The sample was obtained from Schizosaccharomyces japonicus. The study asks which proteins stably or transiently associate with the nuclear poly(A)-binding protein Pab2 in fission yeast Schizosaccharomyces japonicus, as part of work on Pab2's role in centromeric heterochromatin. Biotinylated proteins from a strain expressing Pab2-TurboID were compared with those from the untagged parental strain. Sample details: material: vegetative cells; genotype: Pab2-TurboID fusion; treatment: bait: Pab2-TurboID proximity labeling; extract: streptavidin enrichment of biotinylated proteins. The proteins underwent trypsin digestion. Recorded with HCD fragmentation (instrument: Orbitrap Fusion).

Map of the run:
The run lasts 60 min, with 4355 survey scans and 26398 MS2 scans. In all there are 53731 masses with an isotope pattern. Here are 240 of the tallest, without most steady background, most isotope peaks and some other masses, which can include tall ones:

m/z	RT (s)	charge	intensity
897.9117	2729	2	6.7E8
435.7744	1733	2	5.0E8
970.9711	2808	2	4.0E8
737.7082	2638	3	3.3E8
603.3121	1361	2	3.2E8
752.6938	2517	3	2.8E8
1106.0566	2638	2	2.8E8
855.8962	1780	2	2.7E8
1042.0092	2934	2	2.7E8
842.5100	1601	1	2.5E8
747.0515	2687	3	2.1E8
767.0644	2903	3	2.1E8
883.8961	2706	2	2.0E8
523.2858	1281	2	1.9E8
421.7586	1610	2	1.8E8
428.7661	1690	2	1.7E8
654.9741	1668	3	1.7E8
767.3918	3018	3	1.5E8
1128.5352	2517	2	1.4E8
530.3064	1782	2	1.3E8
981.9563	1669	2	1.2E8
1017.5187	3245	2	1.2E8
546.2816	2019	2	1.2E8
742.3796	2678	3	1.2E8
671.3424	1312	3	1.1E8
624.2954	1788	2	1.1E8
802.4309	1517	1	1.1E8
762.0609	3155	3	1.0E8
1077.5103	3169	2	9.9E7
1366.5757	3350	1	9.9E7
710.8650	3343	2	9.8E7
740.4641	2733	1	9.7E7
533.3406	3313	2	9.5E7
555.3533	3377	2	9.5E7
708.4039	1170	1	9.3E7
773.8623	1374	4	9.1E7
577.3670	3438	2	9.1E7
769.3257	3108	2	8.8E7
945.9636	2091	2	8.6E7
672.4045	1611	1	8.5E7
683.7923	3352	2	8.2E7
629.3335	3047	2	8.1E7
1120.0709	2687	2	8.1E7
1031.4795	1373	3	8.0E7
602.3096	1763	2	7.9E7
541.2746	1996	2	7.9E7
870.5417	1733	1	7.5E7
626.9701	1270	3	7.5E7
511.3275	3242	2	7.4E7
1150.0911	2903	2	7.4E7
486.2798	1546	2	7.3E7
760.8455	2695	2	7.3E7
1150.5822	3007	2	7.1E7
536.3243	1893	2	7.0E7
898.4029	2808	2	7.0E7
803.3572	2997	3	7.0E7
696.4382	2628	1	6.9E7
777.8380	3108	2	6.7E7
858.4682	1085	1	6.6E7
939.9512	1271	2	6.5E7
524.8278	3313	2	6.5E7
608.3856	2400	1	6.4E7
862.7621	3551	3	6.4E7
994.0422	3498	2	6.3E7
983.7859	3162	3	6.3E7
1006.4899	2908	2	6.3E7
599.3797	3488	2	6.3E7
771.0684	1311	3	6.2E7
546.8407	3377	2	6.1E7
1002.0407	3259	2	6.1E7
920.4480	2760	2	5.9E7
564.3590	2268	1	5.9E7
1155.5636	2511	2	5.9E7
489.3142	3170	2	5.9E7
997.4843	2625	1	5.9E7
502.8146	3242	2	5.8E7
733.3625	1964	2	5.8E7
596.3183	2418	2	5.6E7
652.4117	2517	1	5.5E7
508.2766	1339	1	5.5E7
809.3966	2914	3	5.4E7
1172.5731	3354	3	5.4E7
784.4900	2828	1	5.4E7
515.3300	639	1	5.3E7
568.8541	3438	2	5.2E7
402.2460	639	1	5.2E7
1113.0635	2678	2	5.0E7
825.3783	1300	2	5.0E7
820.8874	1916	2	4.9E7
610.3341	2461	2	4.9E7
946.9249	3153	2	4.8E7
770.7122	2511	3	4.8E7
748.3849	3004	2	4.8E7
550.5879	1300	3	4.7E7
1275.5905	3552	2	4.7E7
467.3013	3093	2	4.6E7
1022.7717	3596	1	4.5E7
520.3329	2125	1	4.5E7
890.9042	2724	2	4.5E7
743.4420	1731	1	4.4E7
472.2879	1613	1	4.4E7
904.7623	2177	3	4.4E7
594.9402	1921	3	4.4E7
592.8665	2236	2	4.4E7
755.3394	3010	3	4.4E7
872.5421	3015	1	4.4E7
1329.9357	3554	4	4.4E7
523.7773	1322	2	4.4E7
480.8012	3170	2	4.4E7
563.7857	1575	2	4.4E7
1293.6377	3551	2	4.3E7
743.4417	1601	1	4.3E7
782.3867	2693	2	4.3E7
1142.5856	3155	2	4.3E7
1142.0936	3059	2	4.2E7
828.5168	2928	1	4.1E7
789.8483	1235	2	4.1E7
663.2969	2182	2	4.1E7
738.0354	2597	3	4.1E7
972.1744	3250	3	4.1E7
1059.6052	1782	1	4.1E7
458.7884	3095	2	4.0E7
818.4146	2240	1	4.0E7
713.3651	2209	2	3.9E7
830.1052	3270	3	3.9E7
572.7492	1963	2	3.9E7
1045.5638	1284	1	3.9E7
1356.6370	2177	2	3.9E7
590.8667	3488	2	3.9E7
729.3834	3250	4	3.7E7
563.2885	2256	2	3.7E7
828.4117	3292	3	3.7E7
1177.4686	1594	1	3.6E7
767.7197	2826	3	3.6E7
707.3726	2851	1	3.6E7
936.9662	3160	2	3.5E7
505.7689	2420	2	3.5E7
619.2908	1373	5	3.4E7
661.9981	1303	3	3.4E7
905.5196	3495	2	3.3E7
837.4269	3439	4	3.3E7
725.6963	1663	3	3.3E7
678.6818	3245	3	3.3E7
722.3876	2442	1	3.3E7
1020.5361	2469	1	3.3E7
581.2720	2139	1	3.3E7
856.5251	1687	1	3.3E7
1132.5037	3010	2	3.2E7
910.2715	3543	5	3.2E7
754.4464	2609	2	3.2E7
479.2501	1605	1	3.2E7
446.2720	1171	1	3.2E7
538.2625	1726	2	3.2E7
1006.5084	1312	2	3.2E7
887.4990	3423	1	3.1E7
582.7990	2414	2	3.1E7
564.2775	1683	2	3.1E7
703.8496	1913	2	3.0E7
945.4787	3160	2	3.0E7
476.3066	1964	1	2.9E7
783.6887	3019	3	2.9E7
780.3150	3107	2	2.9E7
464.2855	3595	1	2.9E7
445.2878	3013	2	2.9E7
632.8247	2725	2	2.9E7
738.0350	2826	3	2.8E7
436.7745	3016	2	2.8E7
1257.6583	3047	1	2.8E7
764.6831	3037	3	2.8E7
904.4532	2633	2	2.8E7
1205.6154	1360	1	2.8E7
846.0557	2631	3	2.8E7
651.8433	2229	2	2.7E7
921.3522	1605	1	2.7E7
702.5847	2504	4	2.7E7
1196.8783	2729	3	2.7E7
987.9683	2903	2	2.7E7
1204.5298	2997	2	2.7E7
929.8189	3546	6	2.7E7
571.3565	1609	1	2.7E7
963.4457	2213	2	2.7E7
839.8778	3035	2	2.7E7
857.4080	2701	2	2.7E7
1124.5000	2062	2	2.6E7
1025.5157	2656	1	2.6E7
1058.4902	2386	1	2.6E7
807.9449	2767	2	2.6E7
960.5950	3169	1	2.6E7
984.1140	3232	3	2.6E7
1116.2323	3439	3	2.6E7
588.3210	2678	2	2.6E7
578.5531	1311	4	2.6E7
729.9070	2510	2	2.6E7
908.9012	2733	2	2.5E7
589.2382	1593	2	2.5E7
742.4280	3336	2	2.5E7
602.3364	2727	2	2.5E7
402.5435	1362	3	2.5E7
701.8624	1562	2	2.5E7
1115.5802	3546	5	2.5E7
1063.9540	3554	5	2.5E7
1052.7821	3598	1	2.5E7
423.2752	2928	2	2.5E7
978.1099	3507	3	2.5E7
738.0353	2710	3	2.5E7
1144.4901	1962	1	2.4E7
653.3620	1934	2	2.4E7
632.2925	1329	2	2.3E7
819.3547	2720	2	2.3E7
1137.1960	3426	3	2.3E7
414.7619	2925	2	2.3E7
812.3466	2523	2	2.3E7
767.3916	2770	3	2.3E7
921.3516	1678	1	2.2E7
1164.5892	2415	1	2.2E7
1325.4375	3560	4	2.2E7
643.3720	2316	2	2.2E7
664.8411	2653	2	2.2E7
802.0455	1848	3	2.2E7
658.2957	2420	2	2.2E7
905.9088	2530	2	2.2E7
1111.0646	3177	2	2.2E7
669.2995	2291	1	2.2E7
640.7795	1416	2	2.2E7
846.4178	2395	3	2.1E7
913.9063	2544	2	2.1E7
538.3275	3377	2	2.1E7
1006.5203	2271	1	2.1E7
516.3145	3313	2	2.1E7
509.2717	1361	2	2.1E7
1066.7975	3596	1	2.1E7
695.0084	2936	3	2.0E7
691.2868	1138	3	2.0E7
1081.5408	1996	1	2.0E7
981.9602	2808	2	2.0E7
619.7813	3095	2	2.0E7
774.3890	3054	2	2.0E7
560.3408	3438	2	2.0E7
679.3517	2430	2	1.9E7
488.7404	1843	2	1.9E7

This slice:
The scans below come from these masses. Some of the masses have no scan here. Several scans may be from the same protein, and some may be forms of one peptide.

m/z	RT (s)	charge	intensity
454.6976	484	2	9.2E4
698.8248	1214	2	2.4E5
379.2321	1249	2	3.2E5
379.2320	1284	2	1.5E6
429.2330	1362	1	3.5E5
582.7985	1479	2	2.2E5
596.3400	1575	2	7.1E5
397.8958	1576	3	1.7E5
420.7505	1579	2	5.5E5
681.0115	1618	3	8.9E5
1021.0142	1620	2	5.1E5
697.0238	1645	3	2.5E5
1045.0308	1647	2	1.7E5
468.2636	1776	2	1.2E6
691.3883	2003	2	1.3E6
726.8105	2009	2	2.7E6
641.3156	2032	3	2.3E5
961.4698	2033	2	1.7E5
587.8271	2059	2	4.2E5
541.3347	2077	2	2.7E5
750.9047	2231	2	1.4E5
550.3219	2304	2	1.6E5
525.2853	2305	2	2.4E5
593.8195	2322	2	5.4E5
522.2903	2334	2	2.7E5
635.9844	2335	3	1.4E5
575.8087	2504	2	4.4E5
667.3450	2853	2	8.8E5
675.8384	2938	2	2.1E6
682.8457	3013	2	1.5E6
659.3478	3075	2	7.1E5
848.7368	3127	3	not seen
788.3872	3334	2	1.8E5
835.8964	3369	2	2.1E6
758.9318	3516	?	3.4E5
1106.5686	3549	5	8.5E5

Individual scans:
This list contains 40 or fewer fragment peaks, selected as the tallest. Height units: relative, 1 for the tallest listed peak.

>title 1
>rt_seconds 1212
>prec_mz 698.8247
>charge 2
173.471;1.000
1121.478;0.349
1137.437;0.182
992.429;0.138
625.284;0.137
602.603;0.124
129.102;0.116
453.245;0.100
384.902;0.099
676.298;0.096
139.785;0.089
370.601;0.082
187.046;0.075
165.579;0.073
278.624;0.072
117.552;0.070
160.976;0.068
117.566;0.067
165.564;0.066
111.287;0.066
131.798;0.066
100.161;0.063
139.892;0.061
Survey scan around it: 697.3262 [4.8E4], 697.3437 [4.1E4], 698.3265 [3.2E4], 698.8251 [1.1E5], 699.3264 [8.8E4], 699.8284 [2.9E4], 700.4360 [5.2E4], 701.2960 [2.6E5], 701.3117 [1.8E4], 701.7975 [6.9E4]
Fragment assignments: y(10) = 1121.478, b(10) = 1137.437, y(9) = 992.429, y(11) 2+ = 625.284, y(1)-H2O = 129.102
Rank 1: FKEC[Carbamidomethyl]EDAGEAIK (90%)
From: dihydroxy-acid dehydratase (ilv3, B6K5X3)

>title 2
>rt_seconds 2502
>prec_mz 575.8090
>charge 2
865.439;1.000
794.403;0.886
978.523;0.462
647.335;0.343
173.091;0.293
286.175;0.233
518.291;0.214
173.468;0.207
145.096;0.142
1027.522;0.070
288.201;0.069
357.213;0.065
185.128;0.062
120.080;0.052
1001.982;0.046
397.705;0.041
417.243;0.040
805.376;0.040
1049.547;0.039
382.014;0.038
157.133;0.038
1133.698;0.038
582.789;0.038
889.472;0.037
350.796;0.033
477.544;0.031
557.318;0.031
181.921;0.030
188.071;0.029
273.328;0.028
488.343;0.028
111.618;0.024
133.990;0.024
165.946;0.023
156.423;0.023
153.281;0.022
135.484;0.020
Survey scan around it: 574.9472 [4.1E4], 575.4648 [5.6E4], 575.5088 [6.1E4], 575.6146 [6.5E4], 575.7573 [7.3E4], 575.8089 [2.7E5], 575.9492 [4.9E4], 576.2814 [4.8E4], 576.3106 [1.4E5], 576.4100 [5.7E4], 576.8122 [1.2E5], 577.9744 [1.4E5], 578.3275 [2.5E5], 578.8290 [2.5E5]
Fragment assignments: y(7) = 865.439, y(6) = 794.403, y(8) = 978.523, y(5) = 647.335, b(2) = 173.091, b(3) = 286.175, y(4) = 518.291, a(2) = 145.096, y(2) = 288.201, b(4) = 357.213, int AL = 185.128, immonium F = 120.080, y(6) 2+ = 397.705, y(3) = 417.243, int AL-CO = 157.133
Rank 1: TALAFETELR (99%)
From: CtIP-like endonuclease (ctp1, B6JXE8)

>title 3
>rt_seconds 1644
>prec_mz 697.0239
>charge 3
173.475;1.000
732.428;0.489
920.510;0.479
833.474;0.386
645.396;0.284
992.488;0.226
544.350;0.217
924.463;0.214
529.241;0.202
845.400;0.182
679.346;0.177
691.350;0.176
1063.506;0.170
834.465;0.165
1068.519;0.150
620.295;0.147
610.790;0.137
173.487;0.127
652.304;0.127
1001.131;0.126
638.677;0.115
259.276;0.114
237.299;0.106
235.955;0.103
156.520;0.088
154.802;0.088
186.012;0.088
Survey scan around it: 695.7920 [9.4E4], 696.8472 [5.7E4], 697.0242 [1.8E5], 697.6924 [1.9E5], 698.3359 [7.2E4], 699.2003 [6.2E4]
Fragment assignments: y(7) = 732.428, y(9) = 920.510, y(8) = 833.474, y(6) = 645.396, y(5) = 544.350, b(9) = 924.463, b(4) = 529.241, prec-NH3 3+ = 691.350, b(11) = 1068.519
Rank 1: VEYHPIGGASGTSTSTGVIQK (90%)
From: Hypervirulence associated protein TUDOR domain-containing protein (prl65, B6K3R2)

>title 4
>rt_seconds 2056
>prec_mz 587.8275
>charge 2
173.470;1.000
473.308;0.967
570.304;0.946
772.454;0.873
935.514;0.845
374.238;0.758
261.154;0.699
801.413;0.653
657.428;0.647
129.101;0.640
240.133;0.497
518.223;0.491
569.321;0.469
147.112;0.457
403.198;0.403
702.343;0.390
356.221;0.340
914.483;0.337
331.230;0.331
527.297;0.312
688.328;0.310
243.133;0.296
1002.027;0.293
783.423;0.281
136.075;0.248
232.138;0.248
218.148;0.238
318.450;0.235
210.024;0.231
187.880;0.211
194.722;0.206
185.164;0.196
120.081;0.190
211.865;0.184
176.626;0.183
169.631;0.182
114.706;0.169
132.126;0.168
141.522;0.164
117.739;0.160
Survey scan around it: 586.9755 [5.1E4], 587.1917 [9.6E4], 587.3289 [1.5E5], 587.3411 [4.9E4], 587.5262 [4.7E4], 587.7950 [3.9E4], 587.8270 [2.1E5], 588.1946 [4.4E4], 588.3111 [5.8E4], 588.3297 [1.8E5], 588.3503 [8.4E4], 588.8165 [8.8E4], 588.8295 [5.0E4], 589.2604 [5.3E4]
Fragment assignments: y(4) = 473.308, y(7) = 772.454, y(8) = 935.514, y(3) = 374.238, y(2) = 261.154, b(7) = 801.413, y(6) = 657.428, y(1)-H2O = 129.101, b(2) = 240.133, b(4) = 518.223, y(1) = 147.112, b(3) = 403.198, b(6) = 702.343, immonium Y = 136.075
Rank 1: [Gln->pyro-Glu]-QKYDAIVLNK (99%)
From: 60S ribosomal protein L11 (rpl11b, B6JVQ0)

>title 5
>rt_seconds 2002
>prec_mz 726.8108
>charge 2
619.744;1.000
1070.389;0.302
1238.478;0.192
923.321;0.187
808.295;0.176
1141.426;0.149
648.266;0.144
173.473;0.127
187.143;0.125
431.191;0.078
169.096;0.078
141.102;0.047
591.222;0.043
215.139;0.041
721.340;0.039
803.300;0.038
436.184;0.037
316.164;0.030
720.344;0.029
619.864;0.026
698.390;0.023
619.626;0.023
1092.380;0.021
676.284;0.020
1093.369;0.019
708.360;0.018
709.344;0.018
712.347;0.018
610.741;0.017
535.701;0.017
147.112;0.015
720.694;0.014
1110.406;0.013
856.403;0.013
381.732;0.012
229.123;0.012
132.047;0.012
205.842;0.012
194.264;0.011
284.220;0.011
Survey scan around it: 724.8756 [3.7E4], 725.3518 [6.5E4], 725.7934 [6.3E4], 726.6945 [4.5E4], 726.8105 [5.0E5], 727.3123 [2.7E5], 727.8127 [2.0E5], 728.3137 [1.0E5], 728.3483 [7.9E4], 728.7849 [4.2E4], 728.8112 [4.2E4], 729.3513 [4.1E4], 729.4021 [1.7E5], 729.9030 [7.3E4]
Fragment assignments: y(10) 2+ = 619.744, y(8) = 1070.389, y(10) = 1238.478, y(7) = 923.321, y(6) = 808.295, y(9) = 1141.426, y(5) = 648.266, a(2) = 187.143, int PAFD = 431.191, int PA = 169.096, int PA-CO = 141.102, int PAFDC[Carbamidomethyl] = 591.222, b(2) = 215.139, y(3) = 436.184, int PAF = 316.164, y(11) 2+ = 676.284, y(10)-H2O 2+ = 610.741, y(8) 2+ = 535.701, y(1) = 147.112
Rank 1: TLPAFDC[Carbamidomethyl]PDC[Carbamidomethyl]EK (99%)
From: CtIP-like endonuclease (ctp1, B6JXE8)

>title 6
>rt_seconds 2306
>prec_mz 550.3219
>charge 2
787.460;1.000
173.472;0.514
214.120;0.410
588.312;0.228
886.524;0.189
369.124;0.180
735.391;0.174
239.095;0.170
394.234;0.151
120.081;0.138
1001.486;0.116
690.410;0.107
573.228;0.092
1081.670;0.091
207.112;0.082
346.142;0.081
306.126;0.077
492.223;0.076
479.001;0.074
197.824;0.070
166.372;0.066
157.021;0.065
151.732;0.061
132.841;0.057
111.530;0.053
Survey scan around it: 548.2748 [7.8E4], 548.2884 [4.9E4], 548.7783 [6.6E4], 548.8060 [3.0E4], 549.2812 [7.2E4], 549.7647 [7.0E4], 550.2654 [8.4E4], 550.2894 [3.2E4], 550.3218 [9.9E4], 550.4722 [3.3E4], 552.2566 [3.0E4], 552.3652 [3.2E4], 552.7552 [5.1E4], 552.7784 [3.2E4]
Fragment assignments: y(7) = 787.460, b(2) = 214.120, y(8) = 886.524, y(7) 2+ = 394.234, y(6) = 690.410
Rank 1: VNVPTELSLK (90%)
From: Dolichyl-diphosphooligosaccharide--protein glycosyltransferase subunit 1 (ost1, B6JX81)

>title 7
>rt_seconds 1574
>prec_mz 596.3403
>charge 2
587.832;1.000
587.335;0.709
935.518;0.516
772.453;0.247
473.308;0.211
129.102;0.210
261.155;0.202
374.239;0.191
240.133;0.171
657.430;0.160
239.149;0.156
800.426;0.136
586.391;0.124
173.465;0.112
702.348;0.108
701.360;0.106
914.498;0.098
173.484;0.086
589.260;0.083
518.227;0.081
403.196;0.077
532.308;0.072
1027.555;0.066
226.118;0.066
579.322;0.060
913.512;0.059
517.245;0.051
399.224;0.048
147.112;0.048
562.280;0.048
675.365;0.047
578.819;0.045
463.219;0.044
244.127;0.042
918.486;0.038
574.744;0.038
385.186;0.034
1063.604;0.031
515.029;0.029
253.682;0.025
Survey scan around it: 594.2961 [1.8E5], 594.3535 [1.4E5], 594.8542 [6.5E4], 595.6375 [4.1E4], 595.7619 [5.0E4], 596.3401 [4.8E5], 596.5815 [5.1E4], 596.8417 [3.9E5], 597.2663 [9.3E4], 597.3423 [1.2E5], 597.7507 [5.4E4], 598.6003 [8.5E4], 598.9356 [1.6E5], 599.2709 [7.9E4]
Compared with scan 4, this peptide measures about 17.03 Da heavier. The peaks in common include scan 4's y(1), y(2), y(3), y(4), y(6), y(7) and y(8).
Fragment assignments: prec-NH3 2+ = 587.832, prec-H2O 2+ = 587.335, y(8) = 935.518, y(7) = 772.453, y(4) = 473.308, y(1)-H2O = 129.102, y(2) = 261.155, y(3) = 374.239, b(2)-NH3 = 240.133, y(6) = 657.430, b(2)-H2O = 239.149, b(7)-H2O = 800.426, y(5) = 586.391, b(6)-NH3 = 702.348, b(6)-H2O = 701.360, b(8)-NH3 = 914.498, b(5)-NH3 = 589.260, b(4)-NH3 = 518.227, b(3)-NH3 = 403.196, y(9) 2+ = 532.308, b(9)-H2O = 1027.555, b(8)-H2O = 913.512, b(4)-H2O = 517.245, int DAIV = 399.224, y(1) = 147.112, int YDAI = 463.219, y(2)-NH3 = 244.127, y(8)-NH3 = 918.486, y(9) = 1063.604
Rank 1: QKYDAIVLNK (99%)
From: 60S ribosomal protein L11 (rpl11b, B6JVQ0)

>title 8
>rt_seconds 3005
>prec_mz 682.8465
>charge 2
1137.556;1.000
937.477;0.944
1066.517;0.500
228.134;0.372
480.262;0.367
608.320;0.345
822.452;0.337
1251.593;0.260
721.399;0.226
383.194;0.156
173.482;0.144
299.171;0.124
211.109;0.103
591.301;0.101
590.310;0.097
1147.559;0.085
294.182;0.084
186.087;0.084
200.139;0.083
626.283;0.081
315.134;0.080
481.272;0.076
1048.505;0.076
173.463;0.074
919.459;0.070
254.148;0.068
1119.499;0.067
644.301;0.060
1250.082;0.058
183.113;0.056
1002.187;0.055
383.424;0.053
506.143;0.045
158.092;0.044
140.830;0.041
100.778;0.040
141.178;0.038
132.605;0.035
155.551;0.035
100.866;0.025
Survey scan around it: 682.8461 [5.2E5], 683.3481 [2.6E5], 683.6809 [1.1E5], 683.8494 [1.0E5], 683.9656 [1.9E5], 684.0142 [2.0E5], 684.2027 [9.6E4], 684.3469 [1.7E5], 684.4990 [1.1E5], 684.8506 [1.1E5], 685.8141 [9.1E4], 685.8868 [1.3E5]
Fragment assignments: y(9) = 1137.556, y(7) = 937.477, y(8) = 1066.517, b(2) = 228.134, y(3) = 480.262, y(4) = 608.320, y(6) = 822.452, y(10) = 1251.593, y(5) = 721.399, b(3) = 299.171, b(2)-NH3 = 211.109, y(4)-NH3 = 591.301, y(4)-H2O = 590.310, y(2) = 294.182, int NA = 186.087, a(2) = 200.139, b(6)-H2O = 626.283, y(8)-H2O = 1048.505, y(7)-H2O = 919.459, int NA-CO = 158.092
Rank 1: INAEDTIQWFK (99%)
From: a variant or close relative of 60S ribosomal protein L11 (rpl11b, B6JVQ0)

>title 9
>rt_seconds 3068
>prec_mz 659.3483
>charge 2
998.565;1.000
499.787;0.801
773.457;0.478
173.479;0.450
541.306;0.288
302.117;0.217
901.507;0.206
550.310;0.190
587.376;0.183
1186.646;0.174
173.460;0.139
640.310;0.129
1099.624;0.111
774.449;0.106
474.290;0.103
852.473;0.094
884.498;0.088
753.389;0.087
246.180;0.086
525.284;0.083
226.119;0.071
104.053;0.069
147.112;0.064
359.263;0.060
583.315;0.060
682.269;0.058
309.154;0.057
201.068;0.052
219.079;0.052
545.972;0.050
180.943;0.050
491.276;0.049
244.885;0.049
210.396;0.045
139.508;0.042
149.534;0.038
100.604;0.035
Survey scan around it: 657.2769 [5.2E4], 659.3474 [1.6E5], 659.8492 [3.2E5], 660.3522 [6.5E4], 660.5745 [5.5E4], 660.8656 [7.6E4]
Fragment assignments: y(8) = 998.565, y(8) 2+ = 499.787, y(6) = 773.457, y(9)-H2O 2+ = 541.306, b(3)-H2O = 302.117, y(7) = 901.507, y(9) 2+ = 550.310, y(5) = 587.376, y(10) = 1186.646, int PQWID = 640.310, y(9) = 1099.624, y(4) = 474.290, y(7)-NH3 = 884.498, int PQWIDI = 753.389, y(2) = 246.180, int PQWI = 525.284, int PQ = 226.119, immonium M = 104.053, y(1) = 147.112, y(3) = 359.263, b(2)-H2O = 201.068, b(2) = 219.079, y(8)-NH3 2+ = 491.276
Rank 1: MSTPQWIDIVK (99%)
From: 40S ribosomal protein S19 (rps19b, B6K269)

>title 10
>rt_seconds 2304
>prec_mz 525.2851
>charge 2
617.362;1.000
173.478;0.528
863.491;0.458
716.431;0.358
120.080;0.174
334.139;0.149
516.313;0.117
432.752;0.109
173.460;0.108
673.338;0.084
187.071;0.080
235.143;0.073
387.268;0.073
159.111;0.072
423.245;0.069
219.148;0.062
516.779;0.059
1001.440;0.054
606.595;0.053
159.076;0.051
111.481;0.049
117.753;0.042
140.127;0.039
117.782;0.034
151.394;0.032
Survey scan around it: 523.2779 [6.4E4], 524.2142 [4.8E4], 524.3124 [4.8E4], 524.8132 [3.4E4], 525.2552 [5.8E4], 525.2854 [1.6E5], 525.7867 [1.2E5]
Fragment assignments: y(5) = 617.362, y(7) = 863.491, y(6) = 716.431, immonium F = 120.080, b(3) = 334.139, y(4) = 516.313, b(2) = 187.071, y(3) = 387.268, y(7)-H2O 2+ = 423.245, a(2) = 159.076
Rank 1: GEFVTEVIR (99%)
From: Adenylyl cyclase-associated protein (cap1, B6JYT5)

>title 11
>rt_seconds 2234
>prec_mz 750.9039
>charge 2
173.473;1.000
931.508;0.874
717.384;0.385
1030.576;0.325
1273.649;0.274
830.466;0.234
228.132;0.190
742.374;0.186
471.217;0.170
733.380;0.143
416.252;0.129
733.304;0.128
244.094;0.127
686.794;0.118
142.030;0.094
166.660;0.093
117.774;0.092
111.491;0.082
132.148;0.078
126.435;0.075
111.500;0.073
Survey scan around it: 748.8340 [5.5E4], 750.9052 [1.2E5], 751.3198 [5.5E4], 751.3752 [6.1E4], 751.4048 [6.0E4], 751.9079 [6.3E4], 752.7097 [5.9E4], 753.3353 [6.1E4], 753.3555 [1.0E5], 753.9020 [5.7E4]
Fragment assignments: y(8) = 931.508, y(6) = 717.384, y(9) = 1030.576, y(11) = 1273.649, y(7) = 830.466, b(2) = 228.132, prec-NH3 2+ = 742.374, b(4) = 471.217, y(3) = 416.252
Rank 1: VQNEVTLTAEQLR (90%)
From: 19S proteasome regulatory subunit Rpn11 (rpn11, B6K1H1)

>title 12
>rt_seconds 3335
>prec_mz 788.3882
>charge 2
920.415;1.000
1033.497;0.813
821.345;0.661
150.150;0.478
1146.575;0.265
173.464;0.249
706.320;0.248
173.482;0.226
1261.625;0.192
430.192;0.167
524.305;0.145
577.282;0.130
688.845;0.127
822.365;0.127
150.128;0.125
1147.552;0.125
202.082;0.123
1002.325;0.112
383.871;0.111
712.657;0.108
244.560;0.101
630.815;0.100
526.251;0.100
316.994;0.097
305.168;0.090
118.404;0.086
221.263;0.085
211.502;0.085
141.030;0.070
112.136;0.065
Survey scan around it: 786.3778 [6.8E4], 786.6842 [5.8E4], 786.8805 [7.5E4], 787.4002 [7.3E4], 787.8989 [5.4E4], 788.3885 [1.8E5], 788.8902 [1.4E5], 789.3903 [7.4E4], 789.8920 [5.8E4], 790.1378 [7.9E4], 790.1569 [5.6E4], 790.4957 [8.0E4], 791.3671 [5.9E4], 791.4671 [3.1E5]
Fragment assignments: y(8) = 920.415, y(9) = 1033.497, y(7) = 821.345, y(10) = 1146.575, y(6) = 706.320, b(4) = 430.192, y(5) = 577.282, b(2) = 202.082, b(5)-NH3 = 526.251
Rank 1: NSLDLLVDEAEMAR (99%)
From: dihydroxy-acid dehydratase (ilv3, B6K5X3)

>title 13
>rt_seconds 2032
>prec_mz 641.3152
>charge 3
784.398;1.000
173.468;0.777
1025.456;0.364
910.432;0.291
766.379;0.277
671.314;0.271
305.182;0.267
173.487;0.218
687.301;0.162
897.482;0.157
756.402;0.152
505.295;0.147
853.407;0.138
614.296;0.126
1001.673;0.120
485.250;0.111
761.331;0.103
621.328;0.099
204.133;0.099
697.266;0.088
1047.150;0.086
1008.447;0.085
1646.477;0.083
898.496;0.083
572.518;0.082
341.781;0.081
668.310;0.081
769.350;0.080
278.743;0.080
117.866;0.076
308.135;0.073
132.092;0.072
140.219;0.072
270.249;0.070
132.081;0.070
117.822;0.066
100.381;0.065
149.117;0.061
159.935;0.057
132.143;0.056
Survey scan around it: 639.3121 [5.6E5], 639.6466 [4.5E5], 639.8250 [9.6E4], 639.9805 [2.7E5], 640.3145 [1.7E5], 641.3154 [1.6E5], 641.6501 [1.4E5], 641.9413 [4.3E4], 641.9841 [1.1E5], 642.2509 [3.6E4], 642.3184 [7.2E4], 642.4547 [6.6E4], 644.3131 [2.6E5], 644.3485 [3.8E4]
Fragment assignments: b(7) = 784.398, y(10) = 1025.456, y(9) = 910.432, y(7) = 766.379, b(6) = 671.314, y(3) = 305.182, b(8) = 897.482, a(7) = 756.402, y(5) = 505.295, y(8) = 853.407, b(5) = 614.296, b(4) = 485.250, y(2) = 204.133
Rank 1: YLHAEGLIDGSNM[Oxidation]TVTGK (99%)
From: dihydroxy-acid dehydratase (ilv3, B6K5X3)

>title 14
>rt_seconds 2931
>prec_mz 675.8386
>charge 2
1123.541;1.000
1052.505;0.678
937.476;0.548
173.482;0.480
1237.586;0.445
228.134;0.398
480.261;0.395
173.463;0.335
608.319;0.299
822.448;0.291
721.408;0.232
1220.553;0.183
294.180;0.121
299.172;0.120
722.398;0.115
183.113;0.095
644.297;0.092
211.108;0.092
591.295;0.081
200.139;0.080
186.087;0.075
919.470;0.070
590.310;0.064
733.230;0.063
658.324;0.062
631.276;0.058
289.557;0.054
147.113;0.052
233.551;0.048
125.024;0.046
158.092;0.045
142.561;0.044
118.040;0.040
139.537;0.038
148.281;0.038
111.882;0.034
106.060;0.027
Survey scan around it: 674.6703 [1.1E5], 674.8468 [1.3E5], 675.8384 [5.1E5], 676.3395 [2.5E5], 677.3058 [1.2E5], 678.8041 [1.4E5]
Fragment assignments: y(9) = 1123.541, y(8) = 1052.505, y(7) = 937.476, y(10) = 1237.586, b(2) = 228.134, y(3) = 480.261, y(4) = 608.319, y(6) = 822.448, y(5) = 721.408, y(10)-NH3 = 1220.553, y(2) = 294.180, b(3) = 299.172, b(2)-NH3 = 211.108, y(4)-NH3 = 591.295, a(2) = 200.139, int NA = 186.087, y(7)-H2O = 919.470, y(4)-H2O = 590.310, y(1) = 147.113, int NA-CO = 158.092
Rank 1: INADDTIQWFK (99%)
From: 60S ribosomal protein L11 (rpl11b, B6JVQ0)

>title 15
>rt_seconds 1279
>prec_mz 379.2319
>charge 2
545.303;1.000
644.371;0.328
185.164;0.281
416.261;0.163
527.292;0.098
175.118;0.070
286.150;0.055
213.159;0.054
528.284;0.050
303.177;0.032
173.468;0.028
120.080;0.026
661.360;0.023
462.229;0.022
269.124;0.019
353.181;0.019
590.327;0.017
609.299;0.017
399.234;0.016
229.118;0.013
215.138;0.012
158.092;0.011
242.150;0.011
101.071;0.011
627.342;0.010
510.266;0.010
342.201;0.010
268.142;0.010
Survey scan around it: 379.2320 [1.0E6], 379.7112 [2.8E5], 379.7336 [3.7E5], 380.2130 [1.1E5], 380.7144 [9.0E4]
Fragment assignments: y(5) = 545.303, y(6) = 644.371, a(2) = 185.164, y(4) = 416.261, y(5)-H2O = 527.292, y(1) = 175.118, b(2) = 213.159, y(4)-NH3 = 399.234, int VE = 229.118, y(1)-NH3 = 158.092, int AVA = 242.150, y(6)-NH3 = 627.342, b(3) = 342.201
Rank 1: LVEAVAR (30%); alternatively LVAEVAR (25%); alternatively other (45%)
The peaks leave doubt about the order of one residue pair.

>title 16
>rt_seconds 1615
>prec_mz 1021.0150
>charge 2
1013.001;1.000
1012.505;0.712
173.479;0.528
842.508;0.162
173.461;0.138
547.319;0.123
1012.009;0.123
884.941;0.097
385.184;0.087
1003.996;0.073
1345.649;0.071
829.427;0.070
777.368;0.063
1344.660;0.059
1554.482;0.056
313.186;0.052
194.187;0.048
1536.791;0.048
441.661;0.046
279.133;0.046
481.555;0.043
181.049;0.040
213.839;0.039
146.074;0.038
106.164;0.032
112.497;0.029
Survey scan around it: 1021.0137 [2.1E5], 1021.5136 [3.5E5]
Fragment assignments: prec-NH3 2+ M+1 = 1013.001, prec-NH3 2+ = 1012.505, y(5) = 547.319, prec-H2O 2+ = 1012.009, b(3) = 385.184, y(7) = 777.368, y(12) = 1344.660, int PSK = 313.186
Rank 1: QQQPSKPIIEDDDGTTIR (60%); alternatively other (40%)
From: CtIP-like endonuclease (ctp1, B6JXE8), if the peptide is right

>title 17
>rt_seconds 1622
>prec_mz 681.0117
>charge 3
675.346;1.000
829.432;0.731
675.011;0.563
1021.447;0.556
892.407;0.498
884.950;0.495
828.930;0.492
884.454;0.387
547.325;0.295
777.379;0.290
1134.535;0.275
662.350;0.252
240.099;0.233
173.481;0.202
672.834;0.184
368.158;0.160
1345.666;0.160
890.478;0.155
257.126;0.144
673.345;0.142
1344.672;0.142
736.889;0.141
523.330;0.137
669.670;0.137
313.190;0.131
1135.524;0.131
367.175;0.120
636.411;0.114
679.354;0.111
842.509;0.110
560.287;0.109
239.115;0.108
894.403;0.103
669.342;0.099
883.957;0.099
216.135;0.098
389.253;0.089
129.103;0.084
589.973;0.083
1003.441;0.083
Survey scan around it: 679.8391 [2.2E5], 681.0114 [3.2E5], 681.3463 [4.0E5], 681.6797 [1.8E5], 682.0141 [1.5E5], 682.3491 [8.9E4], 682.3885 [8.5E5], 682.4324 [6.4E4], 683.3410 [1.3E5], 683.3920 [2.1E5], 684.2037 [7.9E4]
Fragment assignments: prec-NH3 3+ = 675.346, y(15) 2+ M+1 = 829.432, prec-H2O 3+ = 675.011, y(9) = 1021.447, y(8) = 892.407, y(16)-NH3 2+ M+1 = 884.950, y(15) 2+ = 828.930, y(16)-NH3 2+ = 884.454, y(5) = 547.325, y(7) = 777.379, y(10) = 1134.535, y(6) = 662.350, b(2)-NH3 = 240.099, y(12) 2+ = 672.834, b(3)-NH3 = 368.158, y(12) M+1 = 1345.666, b(8)-NH3 = 890.478, b(2) = 257.126, y(12) = 1344.672, y(13) 2+ = 736.889, int PSKPI = 523.330, int PSK = 313.190, b(3)-H2O = 367.175, int PSKPII = 636.411, b(6)-H2O = 679.354, b(2)-H2O = 239.115, y(16)-H2O 2+ = 883.957, int SK = 216.135, y(3) = 389.253, y(9)-H2O = 1003.441
Rank 1: QQQPSKPIIEDDDGTTIR (99%)
From: CtIP-like endonuclease (ctp1, B6JXE8)

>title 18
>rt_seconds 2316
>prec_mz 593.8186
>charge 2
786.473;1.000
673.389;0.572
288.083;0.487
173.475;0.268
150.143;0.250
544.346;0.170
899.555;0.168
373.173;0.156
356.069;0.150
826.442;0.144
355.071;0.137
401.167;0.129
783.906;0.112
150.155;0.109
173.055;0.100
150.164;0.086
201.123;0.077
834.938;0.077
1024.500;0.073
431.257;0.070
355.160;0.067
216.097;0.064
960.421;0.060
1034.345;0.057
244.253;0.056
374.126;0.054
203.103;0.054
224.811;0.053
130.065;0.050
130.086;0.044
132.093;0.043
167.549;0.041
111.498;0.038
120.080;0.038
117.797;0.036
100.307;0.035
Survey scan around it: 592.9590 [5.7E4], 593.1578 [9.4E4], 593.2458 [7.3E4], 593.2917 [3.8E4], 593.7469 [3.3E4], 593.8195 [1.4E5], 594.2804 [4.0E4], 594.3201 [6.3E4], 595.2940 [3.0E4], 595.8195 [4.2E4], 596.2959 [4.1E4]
Fragment assignments: y(7) = 786.473, y(6) = 673.389, b(3) = 288.083, y(5) = 544.346, y(8) = 899.555, a(4) = 373.173, b(4) = 401.167, b(2) = 173.055, y(4) = 431.257, y(1)-NH3 = 130.086
Rank 1: DGDIIEINAVK (99%)
From: dihydroxy-acid dehydratase (ilv3, B6K5X3)

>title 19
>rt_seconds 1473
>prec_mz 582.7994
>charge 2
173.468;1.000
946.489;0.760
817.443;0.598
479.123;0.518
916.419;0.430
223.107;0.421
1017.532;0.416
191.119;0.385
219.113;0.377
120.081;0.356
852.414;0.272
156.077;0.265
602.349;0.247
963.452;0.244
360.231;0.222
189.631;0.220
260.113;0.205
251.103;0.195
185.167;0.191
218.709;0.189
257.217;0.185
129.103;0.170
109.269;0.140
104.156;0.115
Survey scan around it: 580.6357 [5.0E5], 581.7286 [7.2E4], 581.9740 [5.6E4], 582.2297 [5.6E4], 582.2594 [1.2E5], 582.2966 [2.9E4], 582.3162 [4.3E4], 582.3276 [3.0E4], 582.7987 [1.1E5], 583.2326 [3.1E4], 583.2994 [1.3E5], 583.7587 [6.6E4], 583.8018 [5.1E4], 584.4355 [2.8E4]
Fragment assignments: y(8) = 946.489, y(7) = 817.443, y(9) = 1017.532, a(2) = 191.119, b(2) = 219.113, immonium F = 120.081, y(5) = 602.349, y(3) = 360.231, y(1)-H2O = 129.103
Rank 1: FAESQELVNK (99%)
From: TOM complex subunit Tom70 (tom70, B6K8B9)

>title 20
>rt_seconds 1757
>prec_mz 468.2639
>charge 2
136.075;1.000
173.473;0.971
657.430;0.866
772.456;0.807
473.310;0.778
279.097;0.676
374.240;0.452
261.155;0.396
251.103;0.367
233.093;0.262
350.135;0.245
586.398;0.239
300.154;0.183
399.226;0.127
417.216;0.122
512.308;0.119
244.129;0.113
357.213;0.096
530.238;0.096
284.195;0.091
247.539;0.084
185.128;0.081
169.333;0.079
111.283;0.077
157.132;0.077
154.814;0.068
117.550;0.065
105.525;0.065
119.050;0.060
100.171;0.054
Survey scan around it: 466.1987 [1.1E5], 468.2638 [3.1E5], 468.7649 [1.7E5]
Relative to scan 7, this peptide measures about 256.15 Da lighter. Recurring here: scan 7's y(2), y(3), y(4), y(5), y(6) and y(7).
Fragment assignments: immonium Y = 136.075, y(6) = 657.430, y(7) = 772.456, y(4) = 473.310, b(2) = 279.097, y(3) = 374.240, y(2) = 261.155, a(2) = 251.103, b(3) = 350.135, y(5) = 586.398, int DAI = 300.154, int DAIV = 399.226, y(2)-NH3 = 244.129, y(3)-NH3 = 357.213, int AIV = 284.195, int AI = 185.128, int AI-CO = 157.132
Rank 1: YDAIVLNK (99%)
From: 60S ribosomal protein L11 (rpl11b, B6JVQ0)

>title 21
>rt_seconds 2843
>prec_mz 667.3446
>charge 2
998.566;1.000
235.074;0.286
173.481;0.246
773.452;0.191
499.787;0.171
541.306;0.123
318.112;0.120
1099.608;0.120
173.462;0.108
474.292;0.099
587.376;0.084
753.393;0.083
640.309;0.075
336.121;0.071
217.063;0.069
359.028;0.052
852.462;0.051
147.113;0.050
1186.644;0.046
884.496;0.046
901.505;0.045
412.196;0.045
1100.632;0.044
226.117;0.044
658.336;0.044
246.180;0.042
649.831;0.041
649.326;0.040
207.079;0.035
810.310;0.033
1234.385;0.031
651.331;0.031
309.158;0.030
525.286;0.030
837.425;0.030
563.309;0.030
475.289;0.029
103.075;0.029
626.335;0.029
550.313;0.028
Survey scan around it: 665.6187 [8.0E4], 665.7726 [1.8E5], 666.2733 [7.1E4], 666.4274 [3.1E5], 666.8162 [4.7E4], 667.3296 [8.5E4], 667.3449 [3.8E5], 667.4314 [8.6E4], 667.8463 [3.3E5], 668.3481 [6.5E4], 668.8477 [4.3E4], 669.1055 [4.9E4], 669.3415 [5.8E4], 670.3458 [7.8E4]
Compared with scan 9, the neutral mass is about 15.99 Da heavier. Recurring here: scan 9's y(5), y(6), y(7), y(8), y(8) 2+, y(9), y(9) 2+ and y(10). Shifted by that mass: that scan's b(2) to 235.074.
Fragment assignments: y(8) = 998.566, b(2) = 235.074, y(6) = 773.452, y(8) 2+ = 499.787, y(9)-H2O 2+ = 541.306, b(3)-H2O = 318.112, y(9) = 1099.608, y(4) = 474.292, y(5) = 587.376, int PQWIDI = 753.393, int PQWID = 640.309, b(3) = 336.121, b(2)-H2O = 217.063, y(1) = 147.113, y(10) = 1186.644, y(7)-NH3 = 884.496, y(7) = 901.505, int PQW = 412.196, int PQ = 226.117, prec-H2O 2+ = 658.336, y(2) = 246.180, a(2) = 207.079, y(9) 2+ = 550.313
Rank 1: M[Oxidation]STPQWIDIVK (99%)
From: 40S ribosomal protein S19 (rps19b, B6K269)

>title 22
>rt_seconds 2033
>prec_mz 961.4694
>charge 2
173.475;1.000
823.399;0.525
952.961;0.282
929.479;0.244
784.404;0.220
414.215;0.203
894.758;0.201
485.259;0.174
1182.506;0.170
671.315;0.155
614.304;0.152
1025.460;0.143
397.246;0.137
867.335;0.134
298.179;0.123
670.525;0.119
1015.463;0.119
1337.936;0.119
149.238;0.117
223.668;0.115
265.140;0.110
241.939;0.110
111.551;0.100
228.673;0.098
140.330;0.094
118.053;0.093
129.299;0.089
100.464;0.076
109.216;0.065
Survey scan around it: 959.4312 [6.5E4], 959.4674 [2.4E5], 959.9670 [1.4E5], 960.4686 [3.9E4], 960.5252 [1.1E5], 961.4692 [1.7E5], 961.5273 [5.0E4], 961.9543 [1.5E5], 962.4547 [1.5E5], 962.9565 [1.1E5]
The same neutral mass as scan 13, at another charge and at about the same time. Recurring here: scan 13's b(4), b(5), b(6), b(7) and y(10).
Fragment assignments: y(16) 2+ = 823.399, prec-NH3 2+ = 952.961, prec-CH4SO 2+ = 929.479, b(7) = 784.404, b(3) = 414.215, b(4) = 485.259, b(6) = 671.315, b(5) = 614.304, y(10) = 1025.460
Rank 1: YLHAEGLIDGSNM[Oxidation]TVTGK (90%)
From: dihydroxy-acid dehydratase (ilv3, B6K5X3)

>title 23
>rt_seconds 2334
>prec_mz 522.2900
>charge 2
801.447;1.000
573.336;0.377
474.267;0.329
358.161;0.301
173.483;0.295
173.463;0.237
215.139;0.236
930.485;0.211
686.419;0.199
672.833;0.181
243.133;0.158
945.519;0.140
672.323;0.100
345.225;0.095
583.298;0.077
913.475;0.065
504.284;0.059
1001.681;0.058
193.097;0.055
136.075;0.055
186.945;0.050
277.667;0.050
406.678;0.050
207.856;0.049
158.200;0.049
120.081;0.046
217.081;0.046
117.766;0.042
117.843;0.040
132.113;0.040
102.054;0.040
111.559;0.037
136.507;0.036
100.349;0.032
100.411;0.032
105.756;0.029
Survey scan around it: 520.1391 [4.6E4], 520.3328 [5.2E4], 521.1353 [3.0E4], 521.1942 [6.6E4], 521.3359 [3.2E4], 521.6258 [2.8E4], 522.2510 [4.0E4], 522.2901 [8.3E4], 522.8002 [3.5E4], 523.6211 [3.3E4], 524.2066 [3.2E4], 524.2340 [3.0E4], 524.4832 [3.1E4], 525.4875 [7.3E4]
Fragment assignments: y(7) = 801.447, y(5) = 573.336, y(4) = 474.267, b(3) = 358.161, a(2) = 215.139, y(8) = 930.485, y(6) = 686.419, b(2) = 243.133, y(3) = 345.225, immonium E = 102.054
Rank 1: LEDLVEIGR (99%)
From: Adenylyl cyclase-associated protein (cap1, B6JYT5)

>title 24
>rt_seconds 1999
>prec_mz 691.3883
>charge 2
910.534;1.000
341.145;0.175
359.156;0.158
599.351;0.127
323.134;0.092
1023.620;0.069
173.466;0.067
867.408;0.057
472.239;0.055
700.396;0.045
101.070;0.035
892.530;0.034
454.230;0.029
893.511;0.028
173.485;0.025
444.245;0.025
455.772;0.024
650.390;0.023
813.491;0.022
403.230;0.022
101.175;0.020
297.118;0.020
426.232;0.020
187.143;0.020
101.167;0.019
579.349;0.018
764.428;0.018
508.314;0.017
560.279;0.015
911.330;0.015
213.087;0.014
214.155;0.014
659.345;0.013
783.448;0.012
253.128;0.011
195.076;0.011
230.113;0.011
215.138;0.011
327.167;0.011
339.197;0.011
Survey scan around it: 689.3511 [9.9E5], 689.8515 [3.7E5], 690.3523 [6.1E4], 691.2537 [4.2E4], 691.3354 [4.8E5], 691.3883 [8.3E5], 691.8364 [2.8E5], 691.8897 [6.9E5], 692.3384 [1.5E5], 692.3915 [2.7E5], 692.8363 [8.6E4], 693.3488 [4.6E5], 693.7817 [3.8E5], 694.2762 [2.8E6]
Fragment assignments: y(9) = 910.534, b(3)-H2O = 341.145, b(3) = 359.156, y(6) = 599.351, y(10) = 1023.620, b(4) = 472.239, y(7) = 700.396, immonium Q = 101.070, y(9)-H2O = 892.530, b(4)-H2O = 454.230, y(9)-NH3 = 893.511, a(4) = 444.245, y(9) 2+ = 455.772, y(8) = 813.491, y(4) = 403.230, int LT-CO = 187.143, int PLTPVA = 579.349, int PLTPV = 508.314, b(2)-H2O = 213.087, int TQ = 230.113, int LT = 215.138
Rank 1: ETQIPLTPVAANK (99%)
From: CtIP-like endonuclease (ctp1, B6JXE8)

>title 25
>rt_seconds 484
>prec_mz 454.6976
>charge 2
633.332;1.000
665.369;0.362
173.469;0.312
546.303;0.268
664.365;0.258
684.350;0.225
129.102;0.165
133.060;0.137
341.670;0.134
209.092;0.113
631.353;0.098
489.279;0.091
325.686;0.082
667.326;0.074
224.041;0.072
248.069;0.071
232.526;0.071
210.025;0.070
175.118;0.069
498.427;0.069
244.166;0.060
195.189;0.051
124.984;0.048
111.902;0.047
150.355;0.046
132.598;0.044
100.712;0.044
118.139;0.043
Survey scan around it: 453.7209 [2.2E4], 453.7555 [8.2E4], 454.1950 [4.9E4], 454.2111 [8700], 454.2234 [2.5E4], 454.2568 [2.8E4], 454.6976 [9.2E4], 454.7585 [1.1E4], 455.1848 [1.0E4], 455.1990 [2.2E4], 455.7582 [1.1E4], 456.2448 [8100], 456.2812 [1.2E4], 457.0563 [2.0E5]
Fragment assignments: y(6) = 633.332, y(5) = 546.303, y(4) = 489.279, a(2) = 248.069, y(1) = 175.118
Rank 1: DC[Carbamidomethyl]SGSVQR (85%); alternatively other (15%)
From: 40S ribosomal protein S19 (rps19b, B6K269)

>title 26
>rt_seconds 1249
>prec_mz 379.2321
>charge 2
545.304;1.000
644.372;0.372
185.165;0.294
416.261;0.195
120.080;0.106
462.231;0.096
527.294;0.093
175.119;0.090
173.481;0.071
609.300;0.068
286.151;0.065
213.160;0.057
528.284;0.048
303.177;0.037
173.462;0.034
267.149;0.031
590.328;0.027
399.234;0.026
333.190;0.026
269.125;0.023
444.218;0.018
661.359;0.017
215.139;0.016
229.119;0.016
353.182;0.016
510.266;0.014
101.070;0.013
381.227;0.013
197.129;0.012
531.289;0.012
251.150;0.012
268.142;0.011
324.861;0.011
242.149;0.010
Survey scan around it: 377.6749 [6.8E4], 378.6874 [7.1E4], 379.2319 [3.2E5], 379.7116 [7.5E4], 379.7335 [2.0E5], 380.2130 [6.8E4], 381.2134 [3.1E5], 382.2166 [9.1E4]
Fragment assignments: no assignments
Rank 1: unassigned

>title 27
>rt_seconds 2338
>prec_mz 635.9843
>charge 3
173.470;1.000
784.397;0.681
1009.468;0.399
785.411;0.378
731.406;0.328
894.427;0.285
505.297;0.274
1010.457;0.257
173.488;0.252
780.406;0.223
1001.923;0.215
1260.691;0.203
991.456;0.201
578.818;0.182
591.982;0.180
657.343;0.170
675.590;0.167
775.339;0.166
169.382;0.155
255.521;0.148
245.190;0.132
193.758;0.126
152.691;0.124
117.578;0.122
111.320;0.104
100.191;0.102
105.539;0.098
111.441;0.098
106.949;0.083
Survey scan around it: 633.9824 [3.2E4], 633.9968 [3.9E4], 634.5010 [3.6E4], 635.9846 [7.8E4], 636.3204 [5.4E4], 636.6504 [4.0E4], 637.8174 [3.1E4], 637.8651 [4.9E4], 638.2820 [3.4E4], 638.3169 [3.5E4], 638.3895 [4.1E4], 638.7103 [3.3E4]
Compared with scan 13, this peptide measures about 15.99 Da lighter. Shared peaks include that scan's b(7) and y(5). Moved by the same mass: scan 13's y(9) to 894.427, y(10) to 1009.468.
Fragment assignments: b(7) = 784.397, y(10) = 1009.468, y(9) = 894.427, y(5) = 505.297, y(10)-H2O = 991.456
Rank 1: YLHAEGLIDGSNMTVTGK (60%); alternatively other (40%)
From: dihydroxy-acid dehydratase (ilv3, B6K5X3), if the peptide is right

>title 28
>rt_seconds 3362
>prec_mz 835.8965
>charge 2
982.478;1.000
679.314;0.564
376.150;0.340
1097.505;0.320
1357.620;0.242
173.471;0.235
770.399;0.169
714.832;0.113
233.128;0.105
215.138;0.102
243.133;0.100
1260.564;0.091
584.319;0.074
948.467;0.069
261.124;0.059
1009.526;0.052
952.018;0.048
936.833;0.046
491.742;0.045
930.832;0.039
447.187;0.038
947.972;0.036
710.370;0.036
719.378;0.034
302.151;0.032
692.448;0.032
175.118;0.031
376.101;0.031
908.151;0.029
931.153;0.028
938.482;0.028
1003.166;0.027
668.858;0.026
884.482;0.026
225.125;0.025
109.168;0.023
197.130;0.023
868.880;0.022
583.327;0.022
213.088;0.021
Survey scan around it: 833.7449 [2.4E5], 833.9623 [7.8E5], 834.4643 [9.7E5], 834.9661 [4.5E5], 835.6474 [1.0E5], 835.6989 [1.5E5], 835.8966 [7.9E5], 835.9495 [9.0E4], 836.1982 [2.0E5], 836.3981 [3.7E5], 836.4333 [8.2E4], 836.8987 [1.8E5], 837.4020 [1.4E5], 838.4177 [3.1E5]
Fragment assignments: y(7) = 982.478, y(10) 2+ = 679.314, int PYD = 376.150, y(8) = 1097.505, y(10) = 1357.620, y(5) = 770.399, y(11) 2+ = 714.832, int PY-CO = 233.128, a(2) = 215.138, b(2) = 243.133, y(9) = 1260.564, y(4) = 584.319, int PY = 261.124, y(7) 2+ = 491.742, int APYD = 447.187, y(1) = 175.118, b(2)-H2O = 225.125, int DP = 213.088
Rank 1: ELAPYDPDWYFVR (99%)
From: 40S ribosomal protein S19 (rps19b, B6K269)

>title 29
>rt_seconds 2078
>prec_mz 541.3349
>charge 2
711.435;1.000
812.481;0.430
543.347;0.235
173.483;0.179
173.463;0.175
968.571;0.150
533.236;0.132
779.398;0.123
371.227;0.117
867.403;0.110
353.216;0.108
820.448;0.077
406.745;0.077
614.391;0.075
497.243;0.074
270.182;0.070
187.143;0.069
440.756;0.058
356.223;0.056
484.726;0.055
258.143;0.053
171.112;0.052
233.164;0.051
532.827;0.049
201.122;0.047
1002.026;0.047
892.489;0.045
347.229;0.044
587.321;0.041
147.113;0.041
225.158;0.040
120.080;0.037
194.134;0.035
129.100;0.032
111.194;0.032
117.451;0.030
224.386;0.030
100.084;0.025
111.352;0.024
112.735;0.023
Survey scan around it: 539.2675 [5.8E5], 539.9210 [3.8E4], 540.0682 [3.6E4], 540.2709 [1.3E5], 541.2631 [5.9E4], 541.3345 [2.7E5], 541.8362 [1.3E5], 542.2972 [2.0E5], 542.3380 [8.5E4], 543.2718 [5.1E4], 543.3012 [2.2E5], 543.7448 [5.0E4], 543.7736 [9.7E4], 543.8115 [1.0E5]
Fragment assignments: y(7) = 711.435, y(8) = 812.481, y(5) = 543.347, y(10) = 968.571, b(4) = 371.227, b(4)-H2O = 353.216, y(8) 2+ = 406.745, y(6) = 614.391, b(3) = 270.182, y(7) 2+ = 356.223, int GVT = 258.143, b(2) = 171.112, prec-NH3 2+ = 532.827, int VT = 201.122, y(3) = 347.229, y(1) = 147.113, y(1)-H2O = 129.100
Rank 1: LGVTPAPVSLK (99%)
From: ribose-phosphate diphosphokinase (SJAG_04970, B6K890)

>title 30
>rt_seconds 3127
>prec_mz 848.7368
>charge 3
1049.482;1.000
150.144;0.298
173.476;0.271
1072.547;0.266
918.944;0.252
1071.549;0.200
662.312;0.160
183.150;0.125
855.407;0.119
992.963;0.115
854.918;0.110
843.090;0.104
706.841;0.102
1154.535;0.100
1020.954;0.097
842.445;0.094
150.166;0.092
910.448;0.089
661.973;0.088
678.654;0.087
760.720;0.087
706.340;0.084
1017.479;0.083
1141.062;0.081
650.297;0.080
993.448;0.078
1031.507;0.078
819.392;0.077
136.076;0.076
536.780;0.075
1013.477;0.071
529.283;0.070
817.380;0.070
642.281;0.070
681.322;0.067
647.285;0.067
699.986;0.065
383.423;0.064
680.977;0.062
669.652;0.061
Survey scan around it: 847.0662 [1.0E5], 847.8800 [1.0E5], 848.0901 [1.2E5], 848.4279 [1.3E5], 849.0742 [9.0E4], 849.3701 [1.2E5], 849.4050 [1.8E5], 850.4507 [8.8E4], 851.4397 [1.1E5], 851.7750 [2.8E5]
Fragment assignments: b(21) 2+ = 1049.482, b(18) 2+ = 918.944, b(17) 2+ = 854.918, b(14) 2+ M+1 = 706.841, b(23) 2+ = 1154.535, b(20) 2+ = 1020.954, b(14) 2+ = 706.340, b(16) 2+ = 819.392
Rank 1: FSGGSHGFLIGHVDPEAQM[Oxidation]GGPIAF (70%); alternatively other (30%)
From: dihydroxy-acid dehydratase (ilv3, B6K5X3), if the peptide is right

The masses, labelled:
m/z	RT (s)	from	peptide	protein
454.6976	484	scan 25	DC[Carbamidomethyl]SGSVQR	rps19b
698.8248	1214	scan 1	FKEC[Carbamidomethyl]EDAGEAIK	ilv3
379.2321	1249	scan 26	unassigned	-
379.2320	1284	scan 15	LVEAVAR (only a guess)	-
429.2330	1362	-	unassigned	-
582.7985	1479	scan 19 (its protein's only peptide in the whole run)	FAESQELVNK	tom70 (rests on one peptide)
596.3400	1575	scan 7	QKYDAIVLNK	rpl11b
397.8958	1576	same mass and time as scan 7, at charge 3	QKYDAIVLNK	rpl11b
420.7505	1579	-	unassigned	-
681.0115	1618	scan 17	QQQPSKPIIEDDDGTTIR	ctp1
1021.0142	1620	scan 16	QQQPSKPIIEDDDGTTIR (uncertain)	ctp1, if the peptide is right
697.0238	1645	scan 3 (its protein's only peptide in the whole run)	VEYHPIGGASGTSTSTGVIQK	prl65 (rests on one peptide)
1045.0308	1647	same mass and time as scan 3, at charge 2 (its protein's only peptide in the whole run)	VEYHPIGGASGTSTSTGVIQK	prl65 (rests on one peptide)
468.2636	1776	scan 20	YDAIVLNK	rpl11b
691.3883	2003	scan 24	ETQIPLTPVAANK	ctp1
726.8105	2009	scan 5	TLPAFDC[Carbamidomethyl]PDC[Carbamidomethyl]EK	ctp1
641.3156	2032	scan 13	YLHAEGLIDGSNM[Oxidation]TVTGK	ilv3
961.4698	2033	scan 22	YLHAEGLIDGSNM[Oxidation]TVTGK	ilv3
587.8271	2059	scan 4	[Gln->pyro-Glu]-QKYDAIVLNK	rpl11b
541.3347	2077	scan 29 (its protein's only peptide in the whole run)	LGVTPAPVSLK	ribose-phosphate diphosphokinase (B6K890) (rests on one peptide)
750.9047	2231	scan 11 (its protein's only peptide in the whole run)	VQNEVTLTAEQLR	rpn11 (rests on one peptide)
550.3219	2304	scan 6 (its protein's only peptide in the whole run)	VNVPTELSLK	ost1 (rests on one peptide)
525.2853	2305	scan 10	GEFVTEVIR	cap1
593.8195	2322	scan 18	DGDIIEINAVK	ilv3
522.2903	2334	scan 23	LEDLVEIGR	cap1
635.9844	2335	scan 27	YLHAEGLIDGSNMTVTGK (uncertain)	ilv3, if the peptide is right
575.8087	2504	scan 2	TALAFETELR	ctp1
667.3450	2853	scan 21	M[Oxidation]STPQWIDIVK	rps19b
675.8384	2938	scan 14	INADDTIQWFK	rpl11b
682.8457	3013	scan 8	INAEDTIQWFK	a variant or close relative of rpl11b
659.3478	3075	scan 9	MSTPQWIDIVK	rps19b
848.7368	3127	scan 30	FSGGSHGFLIGHVDPEAQM[Oxidation]GGPIAF (uncertain)	ilv3, if the peptide is right
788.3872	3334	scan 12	NSLDLLVDEAEMAR	ilv3
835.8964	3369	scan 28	ELAPYDPDWYFVR	rps19b
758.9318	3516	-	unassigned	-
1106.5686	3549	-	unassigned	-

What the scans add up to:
- Scans 1, 12, 13, 18 and 22: 4 peptides of dihydroxy-acid dehydratase (ilv3, B6K5X3). These scans cover residues 265-276, 366-383 and 536-560 of its 597 residues. Scans 27 and 30 may belong here too.
- Scans 2, 5, 17 and 24: 4 peptides of CtIP-like endonuclease (ctp1, B6JXE8). These scans cover residues 31-40, 181-193, 206-223 and 229-240 of its 257 residues. Scan 16 may belong here too.
- Scans 4, 7, 8, 14 and 20: 4 peptides of 60S ribosomal protein L11 (rpl11b, B6JVQ0) or of its close relatives.
- Scans 9, 21, 25 and 28: 3 peptides of 40S ribosomal protein S19 (rps19b, B6K269). These scans cover residues 28-38, 44-56 and 94-101 of its 145 residues.
- Scans 10 and 23: 2 peptides of Adenylyl cyclase-associated protein (cap1, B6JYT5). These scans cover residues 28-36 and 518-526 of its 528 residues.